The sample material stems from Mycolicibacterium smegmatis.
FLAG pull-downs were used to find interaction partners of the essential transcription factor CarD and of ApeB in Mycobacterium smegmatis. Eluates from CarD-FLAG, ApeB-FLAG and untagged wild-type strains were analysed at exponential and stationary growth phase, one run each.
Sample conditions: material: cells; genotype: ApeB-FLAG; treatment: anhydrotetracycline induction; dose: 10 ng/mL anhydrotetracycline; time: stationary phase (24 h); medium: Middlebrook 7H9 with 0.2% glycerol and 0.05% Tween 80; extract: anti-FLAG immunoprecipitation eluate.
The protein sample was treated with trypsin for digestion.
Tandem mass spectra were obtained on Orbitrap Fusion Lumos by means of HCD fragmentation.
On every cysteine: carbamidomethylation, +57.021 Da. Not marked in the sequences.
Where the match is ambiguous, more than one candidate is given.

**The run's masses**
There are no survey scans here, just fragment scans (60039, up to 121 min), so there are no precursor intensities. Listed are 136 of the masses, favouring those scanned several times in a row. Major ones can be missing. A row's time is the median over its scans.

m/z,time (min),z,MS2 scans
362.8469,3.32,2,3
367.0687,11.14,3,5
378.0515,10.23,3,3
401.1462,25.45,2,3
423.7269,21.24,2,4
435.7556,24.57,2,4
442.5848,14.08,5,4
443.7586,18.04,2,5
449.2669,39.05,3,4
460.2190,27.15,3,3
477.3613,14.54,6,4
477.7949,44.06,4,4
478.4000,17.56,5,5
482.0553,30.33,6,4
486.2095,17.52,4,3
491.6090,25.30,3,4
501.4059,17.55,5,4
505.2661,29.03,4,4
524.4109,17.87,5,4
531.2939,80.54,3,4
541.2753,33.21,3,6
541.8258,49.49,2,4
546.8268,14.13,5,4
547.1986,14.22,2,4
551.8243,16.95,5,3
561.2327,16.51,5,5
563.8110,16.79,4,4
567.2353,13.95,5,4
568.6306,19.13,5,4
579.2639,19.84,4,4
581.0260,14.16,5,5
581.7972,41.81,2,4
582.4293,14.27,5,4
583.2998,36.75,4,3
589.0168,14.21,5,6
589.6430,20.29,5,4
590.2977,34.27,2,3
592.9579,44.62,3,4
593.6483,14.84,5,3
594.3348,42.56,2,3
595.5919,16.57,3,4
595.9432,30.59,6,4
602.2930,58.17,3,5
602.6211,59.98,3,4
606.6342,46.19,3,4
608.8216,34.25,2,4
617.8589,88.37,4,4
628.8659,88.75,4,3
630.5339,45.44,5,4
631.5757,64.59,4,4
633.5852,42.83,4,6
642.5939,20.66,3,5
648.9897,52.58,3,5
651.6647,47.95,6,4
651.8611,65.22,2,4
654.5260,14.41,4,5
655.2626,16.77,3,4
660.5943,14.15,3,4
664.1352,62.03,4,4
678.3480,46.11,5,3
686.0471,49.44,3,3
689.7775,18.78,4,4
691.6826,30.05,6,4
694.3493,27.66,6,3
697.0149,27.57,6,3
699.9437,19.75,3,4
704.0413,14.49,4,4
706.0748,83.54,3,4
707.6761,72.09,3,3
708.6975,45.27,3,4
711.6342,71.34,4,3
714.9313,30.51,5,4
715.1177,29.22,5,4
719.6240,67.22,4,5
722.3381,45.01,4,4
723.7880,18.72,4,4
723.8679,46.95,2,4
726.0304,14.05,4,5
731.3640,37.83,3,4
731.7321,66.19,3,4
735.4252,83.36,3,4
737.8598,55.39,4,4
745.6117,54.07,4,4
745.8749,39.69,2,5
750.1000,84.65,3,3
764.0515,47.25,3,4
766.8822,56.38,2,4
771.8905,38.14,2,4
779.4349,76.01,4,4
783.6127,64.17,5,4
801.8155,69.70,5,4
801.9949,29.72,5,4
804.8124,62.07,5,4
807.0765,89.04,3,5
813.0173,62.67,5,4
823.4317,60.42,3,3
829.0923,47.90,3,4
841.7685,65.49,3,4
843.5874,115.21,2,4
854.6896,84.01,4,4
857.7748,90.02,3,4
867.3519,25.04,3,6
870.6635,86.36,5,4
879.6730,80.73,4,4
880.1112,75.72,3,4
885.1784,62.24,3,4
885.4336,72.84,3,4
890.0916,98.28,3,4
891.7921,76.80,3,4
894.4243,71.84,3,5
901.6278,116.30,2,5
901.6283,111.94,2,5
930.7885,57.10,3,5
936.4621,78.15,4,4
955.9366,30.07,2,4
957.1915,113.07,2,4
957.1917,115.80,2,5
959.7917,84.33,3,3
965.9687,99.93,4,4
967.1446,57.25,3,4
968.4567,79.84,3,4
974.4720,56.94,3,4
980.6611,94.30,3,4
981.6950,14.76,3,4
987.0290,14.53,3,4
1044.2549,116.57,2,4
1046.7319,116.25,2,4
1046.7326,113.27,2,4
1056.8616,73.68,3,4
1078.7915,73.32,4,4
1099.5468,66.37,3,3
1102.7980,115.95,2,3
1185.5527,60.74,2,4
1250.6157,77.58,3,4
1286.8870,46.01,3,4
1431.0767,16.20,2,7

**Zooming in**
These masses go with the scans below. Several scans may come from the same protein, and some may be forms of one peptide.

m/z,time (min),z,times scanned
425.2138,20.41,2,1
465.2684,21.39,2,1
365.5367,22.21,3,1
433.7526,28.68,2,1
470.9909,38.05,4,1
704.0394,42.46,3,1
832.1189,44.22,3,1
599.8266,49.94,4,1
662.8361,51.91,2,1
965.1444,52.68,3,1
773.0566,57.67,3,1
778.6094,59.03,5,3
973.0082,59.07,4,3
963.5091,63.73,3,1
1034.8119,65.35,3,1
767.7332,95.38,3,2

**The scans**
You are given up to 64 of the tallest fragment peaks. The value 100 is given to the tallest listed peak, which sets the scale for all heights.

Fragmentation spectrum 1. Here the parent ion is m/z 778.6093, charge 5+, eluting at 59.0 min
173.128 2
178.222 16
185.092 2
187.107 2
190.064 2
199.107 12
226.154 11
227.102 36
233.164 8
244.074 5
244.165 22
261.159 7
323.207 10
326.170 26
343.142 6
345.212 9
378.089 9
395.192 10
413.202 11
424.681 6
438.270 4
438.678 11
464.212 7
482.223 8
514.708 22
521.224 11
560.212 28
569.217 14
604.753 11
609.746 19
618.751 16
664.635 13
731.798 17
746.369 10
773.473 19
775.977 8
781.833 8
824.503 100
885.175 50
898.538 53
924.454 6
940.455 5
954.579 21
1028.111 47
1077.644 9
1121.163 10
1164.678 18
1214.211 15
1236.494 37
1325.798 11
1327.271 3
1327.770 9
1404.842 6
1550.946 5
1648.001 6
Likeliest peptide: CGCKPCICTVPEVSSVFIFPPKPKDVLTITLTPK
Match confidence: fairly high, 90%
Not ruled out: none found
Assignments:
  244.165 y2
  345.212 y3
  773.473 y7
  1325.798 y12
  1550.946 y14
  775.977 y14++
  1648.001 y15
  824.503 y15++
  954.579 y17++
  1028.111 y18++
  1077.644 y19++
  1121.163 y20++
  1164.678 y21++
  1214.211 y22++
  1327.271 y24++
  885.175 y24+++
  378.089 b3
  438.678 b7++
  569.217 b9++
  1236.494 b10
  618.751 b10++
  731.798 b12++
  226.154 y2-H2O
  560.212 b9-H2O++
  609.746 b10-H2O++
  190.064 a2
  187.107 internal-VS
  199.107 internal-TP
  227.102 internal-PE
  233.164 internal-FI-CO
  261.159 internal-FI
  323.207 internal-PPK
  326.170 internal-VPE
  413.202 internal-PEVS

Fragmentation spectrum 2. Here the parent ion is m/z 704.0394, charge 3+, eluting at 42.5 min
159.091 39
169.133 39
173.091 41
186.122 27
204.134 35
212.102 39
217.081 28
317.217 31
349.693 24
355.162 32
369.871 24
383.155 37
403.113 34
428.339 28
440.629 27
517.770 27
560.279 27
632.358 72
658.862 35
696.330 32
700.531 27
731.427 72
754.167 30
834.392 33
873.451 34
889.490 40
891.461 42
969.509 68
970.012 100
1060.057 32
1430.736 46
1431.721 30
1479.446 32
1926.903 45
Likeliest peptide: ATGVTLHPVSEESAVTDVLGK
Match confidence: fairly high, 90%
Not ruled out: none found
Assignments:
  204.134 y2
  317.217 y3
  632.358 y6
  731.427 y7
  889.490 y9
  1430.736 y14
  891.461 y17++
  969.509 y19++
  173.091 b2
  186.122 y2-H2O
  212.102 b3-H2O
  970.012 y19++ isotope

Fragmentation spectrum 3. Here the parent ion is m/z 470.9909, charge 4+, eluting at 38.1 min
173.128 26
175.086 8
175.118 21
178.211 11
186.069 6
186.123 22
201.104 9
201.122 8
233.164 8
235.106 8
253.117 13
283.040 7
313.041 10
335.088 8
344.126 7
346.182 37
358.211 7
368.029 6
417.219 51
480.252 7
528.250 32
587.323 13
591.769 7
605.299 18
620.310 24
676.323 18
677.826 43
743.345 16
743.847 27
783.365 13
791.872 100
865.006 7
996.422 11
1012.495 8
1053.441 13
Likeliest peptide: IGKPMDFSRFDGLAGNR
Match confidence: high, 99%
Not ruled out: none found
Assignments:
  175.118 y1
  346.182 y3
  417.219 y4
  587.323 y6
  620.310 y11++
  677.826 y12++
  743.345 y13++
  791.872 y14++
  528.250 y14+++
  676.323 b12++
  783.365 y14-NH3++
  186.123 internal-GK
  235.106 internal-FS
  344.126 internal-PMD
  743.847 y13++ isotope

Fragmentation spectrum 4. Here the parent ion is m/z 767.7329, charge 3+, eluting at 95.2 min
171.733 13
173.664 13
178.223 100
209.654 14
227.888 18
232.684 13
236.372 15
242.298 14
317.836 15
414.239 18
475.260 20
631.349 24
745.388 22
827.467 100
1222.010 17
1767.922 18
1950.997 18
Likeliest peptide: AGLVDLVMDAFADGVPVGVVSGGR
Match confidence: low, 60%
Not ruled out: anything else, low, 40%
Assignments:
  475.260 y5
  631.349 y7
  827.467 y9
  414.239 y9++

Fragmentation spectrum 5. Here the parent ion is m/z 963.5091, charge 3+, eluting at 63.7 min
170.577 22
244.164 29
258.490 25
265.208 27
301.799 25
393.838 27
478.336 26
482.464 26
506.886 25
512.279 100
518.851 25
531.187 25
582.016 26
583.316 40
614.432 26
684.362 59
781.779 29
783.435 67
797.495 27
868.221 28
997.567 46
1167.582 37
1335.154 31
Likeliest peptide: VVDAGLVHGDPVDFAANTLTIVTAPGNPK
Match confidence: low, 60%
Not ruled out: anything else, low, 40%
Assignments:
  244.164 y2
  512.279 y5
  583.316 y6
  684.362 y7
  783.435 y8
  997.567 y10

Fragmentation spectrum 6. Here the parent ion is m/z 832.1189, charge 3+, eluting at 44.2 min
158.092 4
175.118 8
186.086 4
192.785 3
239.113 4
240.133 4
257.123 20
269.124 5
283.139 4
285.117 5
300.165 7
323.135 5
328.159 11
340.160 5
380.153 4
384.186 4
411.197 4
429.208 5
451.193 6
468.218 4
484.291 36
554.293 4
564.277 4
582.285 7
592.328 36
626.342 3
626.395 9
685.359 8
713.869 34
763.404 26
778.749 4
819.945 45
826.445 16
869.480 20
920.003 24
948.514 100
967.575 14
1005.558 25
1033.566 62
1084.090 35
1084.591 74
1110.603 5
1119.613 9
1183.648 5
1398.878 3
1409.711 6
Likeliest peptide: AANATGLGTVLVGADTDGAGRPAIAVR
Match confidence: high, 99%
Not ruled out: none found
Assignments:
  175.118 y1
  626.395 y6
  967.575 y10
  484.291 y10++
  1183.648 y12
  592.328 y12++
  685.359 y14++
  713.869 y15++
  763.404 y16++
  819.945 y17++
  869.480 y18++
  920.003 y19++
  948.514 y20++
  1033.566 y22++
  1084.090 y23++
  1119.613 y24++
  257.123 b3
  328.159 b4
  429.208 b5
  158.092 y1-NH3
  1409.711 y15-NH3
  1110.603 y24-H2O++
  239.113 b3-H2O
  411.197 b5-H2O
  468.218 b6-H2O
  582.285 b7-NH3
  300.165 a4
  826.445 p-NH3+++
  186.086 internal-AN
  1084.591 y23++ isotope

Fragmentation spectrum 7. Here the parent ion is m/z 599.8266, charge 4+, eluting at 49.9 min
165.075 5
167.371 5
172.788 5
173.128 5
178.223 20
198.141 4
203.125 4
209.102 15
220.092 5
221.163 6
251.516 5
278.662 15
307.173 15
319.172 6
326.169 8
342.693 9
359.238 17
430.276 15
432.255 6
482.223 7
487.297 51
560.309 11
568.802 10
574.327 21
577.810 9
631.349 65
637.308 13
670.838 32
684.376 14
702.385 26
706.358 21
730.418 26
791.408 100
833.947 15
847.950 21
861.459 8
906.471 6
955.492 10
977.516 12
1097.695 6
Likeliest peptide: HALWELGVAPHEALGIAGSGAALR
Match confidence: high, 99%
Not ruled out: none found
Assignments:
  359.238 y3
  430.276 y4
  487.297 y5
  574.327 y6
  631.349 y7
  702.385 y8
  209.102 b2
  637.308 b5
  906.471 b8
  977.516 b9
  670.838 b12++
  706.358 b13++
  791.408 b15++
  847.950 b16++
  955.492 b19++
  278.662 y6-H2O++
  307.173 y7-H2O++
  684.376 y8-H2O
  342.693 y8-H2O++

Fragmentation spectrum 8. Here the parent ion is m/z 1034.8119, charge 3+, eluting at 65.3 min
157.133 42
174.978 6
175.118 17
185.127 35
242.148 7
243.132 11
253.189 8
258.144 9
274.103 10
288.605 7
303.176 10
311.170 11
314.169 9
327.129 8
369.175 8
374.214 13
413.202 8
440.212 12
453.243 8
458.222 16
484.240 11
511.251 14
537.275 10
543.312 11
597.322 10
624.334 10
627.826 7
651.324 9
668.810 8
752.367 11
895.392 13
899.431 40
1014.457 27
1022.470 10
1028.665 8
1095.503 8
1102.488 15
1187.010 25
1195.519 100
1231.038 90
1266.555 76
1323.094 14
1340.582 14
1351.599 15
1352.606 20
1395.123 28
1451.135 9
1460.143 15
Likeliest peptide: no peptide assigned

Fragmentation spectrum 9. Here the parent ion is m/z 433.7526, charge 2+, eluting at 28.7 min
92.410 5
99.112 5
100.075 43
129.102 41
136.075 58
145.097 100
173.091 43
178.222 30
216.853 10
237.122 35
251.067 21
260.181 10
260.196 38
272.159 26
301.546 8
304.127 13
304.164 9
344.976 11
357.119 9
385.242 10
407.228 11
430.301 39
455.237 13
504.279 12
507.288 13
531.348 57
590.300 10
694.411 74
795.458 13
Likeliest peptide: ATYTGLLK
Match confidence: high, 99%
Not ruled out: none found
Assignments:
  260.196 y2
  430.301 y4
  531.348 y5
  694.411 y6
  795.458 y7
  173.091 b2
  129.102 y1-H2O
  145.097 a2
  272.159 internal-TGL
  385.242 internal-TGLL
  136.075 Y immonium

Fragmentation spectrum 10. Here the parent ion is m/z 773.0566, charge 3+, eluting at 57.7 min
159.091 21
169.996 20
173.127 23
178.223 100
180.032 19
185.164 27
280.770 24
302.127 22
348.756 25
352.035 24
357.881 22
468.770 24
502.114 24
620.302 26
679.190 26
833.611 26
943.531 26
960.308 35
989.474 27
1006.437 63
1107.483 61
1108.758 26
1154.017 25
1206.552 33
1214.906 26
Likeliest peptide: QLVGDGLVDTIVTGDDVSDTAAR
Match confidence: low, 60%
Not ruled out: anything else, low, 40%
Assignments:
  620.302 y6
  1006.437 y10
  1107.483 y11
  1206.552 y12

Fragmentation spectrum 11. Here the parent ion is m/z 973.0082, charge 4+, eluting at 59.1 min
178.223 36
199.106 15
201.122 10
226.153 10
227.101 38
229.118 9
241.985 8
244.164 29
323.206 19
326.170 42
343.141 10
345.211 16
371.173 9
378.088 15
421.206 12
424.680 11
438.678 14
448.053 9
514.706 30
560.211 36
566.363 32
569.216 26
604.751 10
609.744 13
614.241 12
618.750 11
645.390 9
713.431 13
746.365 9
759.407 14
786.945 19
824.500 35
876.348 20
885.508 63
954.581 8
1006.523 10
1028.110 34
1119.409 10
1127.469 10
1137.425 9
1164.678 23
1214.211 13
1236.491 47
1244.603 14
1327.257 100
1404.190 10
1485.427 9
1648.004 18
The same neutral mass as scan 1, at another charge and at about the same time. Shared peaks include that scan's y3, y15, y15++, y17++, y18++, y21++, y22++ and y24++.
Likeliest peptide: CGCKPCICTVPEVSSVFIFPPKPKDVLTITLTPK
Match confidence: fairly high, 90%
Not ruled out: none found
Assignments:
  244.164 y2
  345.211 y3
  1648.004 y15
  824.500 y15++
  954.581 y17++
  1028.110 y18++
  1164.678 y21++
  1214.211 y22++
  1327.257 y24++
  378.088 b3
  876.348 b7
  438.678 b7++
  1137.425 b9
  569.216 b9++
  1236.491 b10
  618.750 b10++
  226.153 y2-H2O
  1119.409 b9-H2O
  560.211 b9-H2O++
  609.744 b10-H2O++
  199.106 internal-TP
  201.122 internal-TV
  227.101 internal-PE
  229.118 internal-EV
  323.206 internal-PPK
  326.170 internal-VPE
  371.173 internal-PCI
  421.206 internal-SSVF

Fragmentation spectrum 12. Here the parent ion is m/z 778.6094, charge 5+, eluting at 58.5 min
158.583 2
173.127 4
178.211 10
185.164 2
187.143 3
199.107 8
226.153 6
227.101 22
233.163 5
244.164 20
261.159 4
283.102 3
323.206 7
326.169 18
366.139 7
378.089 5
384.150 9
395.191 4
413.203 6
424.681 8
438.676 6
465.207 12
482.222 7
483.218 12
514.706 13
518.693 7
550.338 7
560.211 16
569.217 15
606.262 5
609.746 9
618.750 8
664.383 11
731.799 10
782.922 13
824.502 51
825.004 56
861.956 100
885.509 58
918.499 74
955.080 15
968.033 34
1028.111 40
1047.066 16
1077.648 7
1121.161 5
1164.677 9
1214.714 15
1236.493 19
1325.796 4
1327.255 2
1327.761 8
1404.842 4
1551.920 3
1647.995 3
The same precursor as scan 1. The peaks in common include that scan's y12, y15, y15++, y18++, y19++, y20++, y21++ and y24++.
Likeliest peptide: CGCKPCICTVPEVSSVFIFPPKPKDVLTITLTPK
Match confidence: fairly high, 90%
Not ruled out: none found
Assignments:
  244.164 y2
  1325.796 y12
  1647.995 y15
  824.502 y15++
  1028.111 y18++
  1077.648 y19++
  1121.161 y20++
  1164.677 y21++
  1327.255 y24++
  378.089 b3
  438.676 b7++
  518.693 b8++
  569.217 b9++
  1236.493 b10
  618.750 b10++
  731.799 b12++
  226.153 y2-H2O
  560.211 b9-H2O++
  609.746 b10-H2O++
  323.206 internal-PPK
  326.169 internal-VPE
  413.203 internal-PEVS
  825.004 y15++ isotope

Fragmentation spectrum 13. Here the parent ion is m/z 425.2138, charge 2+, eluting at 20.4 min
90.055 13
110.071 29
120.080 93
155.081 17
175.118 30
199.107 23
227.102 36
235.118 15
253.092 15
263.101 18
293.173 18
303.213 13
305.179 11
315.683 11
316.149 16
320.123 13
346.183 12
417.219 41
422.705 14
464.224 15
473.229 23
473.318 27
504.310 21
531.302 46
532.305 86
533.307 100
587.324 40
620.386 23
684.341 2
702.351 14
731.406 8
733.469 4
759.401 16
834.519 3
Relative to scan 3, this peptide measures about 1031.52 Da lighter. Recurring here: that scan's y1, y3, y4 and y6.
Likeliest peptide: FDGLAGNR
Match confidence: high, 99%
Not ruled out: none found
Assignments:
  175.118 y1
  346.183 y3
  417.219 y4
  587.324 y6
  702.351 y7
  263.101 b2
  320.123 b3
  684.341 y7-H2O
  120.080 F immonium
Probable co-eluting peptide: QAVTNPHNTLFAVKR/4 at m/z 424.74, with y2 303.213, y4 473.318, y5 620.386, y6 733.469, y7 834.519

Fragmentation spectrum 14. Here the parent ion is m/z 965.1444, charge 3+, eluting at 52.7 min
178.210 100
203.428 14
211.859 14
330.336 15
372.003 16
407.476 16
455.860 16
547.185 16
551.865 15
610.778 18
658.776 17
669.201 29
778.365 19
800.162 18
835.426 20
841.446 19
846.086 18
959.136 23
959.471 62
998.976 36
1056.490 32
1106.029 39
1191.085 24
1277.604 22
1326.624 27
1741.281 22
Likeliest peptide: QLVGDGLVDTIVTGDDVSDTAARGEAYR
Match confidence: low, 60%
Not ruled out: anything else, low, 40%
Assignments:
  998.976 y19++
  1056.490 y20++
  1106.029 y21++
  1191.085 y23++
  1326.624 y26++
  1277.604 y12-H2O
  959.136 p-H2O+++
  959.471 p-NH3+++

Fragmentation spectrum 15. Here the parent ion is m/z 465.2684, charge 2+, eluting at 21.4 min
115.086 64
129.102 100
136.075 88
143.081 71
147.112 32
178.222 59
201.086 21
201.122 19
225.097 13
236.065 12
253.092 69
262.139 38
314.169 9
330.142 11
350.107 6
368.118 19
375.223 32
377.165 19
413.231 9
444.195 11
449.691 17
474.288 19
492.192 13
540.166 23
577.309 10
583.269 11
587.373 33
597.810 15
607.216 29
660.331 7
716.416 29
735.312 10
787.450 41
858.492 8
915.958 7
Likeliest peptide: AAAELVVEK
Match confidence: high, 99%
Not ruled out: none found
Assignments:
  147.112 y1
  375.223 y3
  474.288 y4
  587.373 y5
  716.416 y6
  787.450 y7
  858.492 y8
  143.081 b2
  129.102 y1-H2O
  115.086 a2
  314.169 internal-AEL

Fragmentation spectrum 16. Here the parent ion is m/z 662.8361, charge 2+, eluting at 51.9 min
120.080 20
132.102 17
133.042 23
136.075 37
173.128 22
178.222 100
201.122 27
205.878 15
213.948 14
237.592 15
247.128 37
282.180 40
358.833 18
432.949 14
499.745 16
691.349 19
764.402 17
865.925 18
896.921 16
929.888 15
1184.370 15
Likeliest peptide: VTVLTGYDQTDI
Match confidence: medium, 80%
Not ruled out: anything else, very low, 20%
Assignments:
  132.102 y1
  247.128 y2
  201.122 b2
  282.180 b3-H2O
  173.128 a2
  136.075 Y immonium

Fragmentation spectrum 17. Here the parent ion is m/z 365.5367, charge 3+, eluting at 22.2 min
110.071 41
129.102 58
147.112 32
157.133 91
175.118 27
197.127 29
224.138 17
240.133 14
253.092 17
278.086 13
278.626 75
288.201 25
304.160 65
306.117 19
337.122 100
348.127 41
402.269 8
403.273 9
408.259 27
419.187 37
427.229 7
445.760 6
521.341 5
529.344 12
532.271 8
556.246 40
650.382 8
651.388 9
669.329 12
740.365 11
Likeliest peptide: QLLALHDER
Match confidence: high, 99%
Not ruled out: none found
Assignments:
  175.118 y1
  304.160 y2
  419.187 y3
  556.246 y4
  278.626 y4++
  669.329 y5
  740.365 y6
  427.229 y7++
  224.138 b2-H2O
  408.259 b4-H2O
  521.341 b5-H2O
  253.092 internal-HD
  110.071 H immonium

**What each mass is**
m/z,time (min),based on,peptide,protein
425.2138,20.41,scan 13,FDGLAGNR,1-acylglycerol-3-phosphate O-acyltransferase (A0R037)
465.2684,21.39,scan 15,AAAELVVEK,NADPH-dependent fmn reductase (A0QW43)
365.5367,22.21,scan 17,QLLALHDER,"HAD-superfamily protein hydrolase subfamily protein IA, variant 3, putative (A0QSI9)"
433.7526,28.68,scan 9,ATYTGLLK,NADPH-dependent fmn reductase (A0QW43)
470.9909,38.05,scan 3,IGKPMDFSRFDGLAGNR,1-acylglycerol-3-phosphate O-acyltransferase (A0R037)
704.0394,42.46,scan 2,ATGVTLHPVSEESAVTDVLGK,modA
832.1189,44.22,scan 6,AANATGLGTVLVGADTDGAGRPAIAVR,"HAD-superfamily protein hydrolase subfamily protein IA, variant 3, putative (A0QSI9)"
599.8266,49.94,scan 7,HALWELGVAPHEALGIAGSGAALR,"HAD-superfamily protein hydrolase subfamily protein IA, variant 3, putative (A0QSI9)"
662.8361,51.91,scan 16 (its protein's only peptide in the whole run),VTVLTGYDQTDI (uncertain),"DUF4956 domain-containing protein (I7G9A7), if the peptide is right (rests on one peptide)"
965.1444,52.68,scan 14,QLVGDGLVDTIVTGDDVSDTAARGEAYR (uncertain),"HAD-superfamily protein hydrolase subfamily protein IA, variant 3, putative (A0QSI9), if the peptide is right"
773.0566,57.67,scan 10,QLVGDGLVDTIVTGDDVSDTAAR (uncertain),"HAD-superfamily protein hydrolase subfamily protein IA, variant 3, putative (A0QSI9), if the peptide is right"
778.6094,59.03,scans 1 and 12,CGCKPCICTVPEVSSVFIFPPKPKDVLTITLTPK,-
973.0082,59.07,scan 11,CGCKPCICTVPEVSSVFIFPPKPKDVLTITLTPK,-
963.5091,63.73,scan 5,VVDAGLVHGDPVDFAANTLTIVTAPGNPK (uncertain),"modA, if the peptide is right"
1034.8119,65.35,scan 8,unlabelled,-
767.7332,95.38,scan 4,AGLVDLVMDAFADGVPVGVVSGGR (uncertain),"HAD-superfamily protein hydrolase subfamily protein IA, variant 3, putative (A0QSI9), if the peptide is right"

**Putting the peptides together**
- Scans 3 and 13: 2 peptides of 1-acylglycerol-3-phosphate O-acyltransferase (MSMEG_4248, A0R037). These scans cover residues 174-190 of its 241 residues.
- Scans 6, 7 and 17: 3 peptides of HAD-superfamily protein hydrolase subfamily protein IA, variant 3, putative (MSMEG_1495, A0QSI9). These scans cover residues 77-85 and 194-244 of its 274 residues. Scans 4, 10 and 14 may belong here too.
- Scans 9 and 15: 2 peptides of NADPH-dependent fmn reductase (MSMEG_2800, A0QW43). These scans cover residues 17-25 and 74-81 of its 160 residues.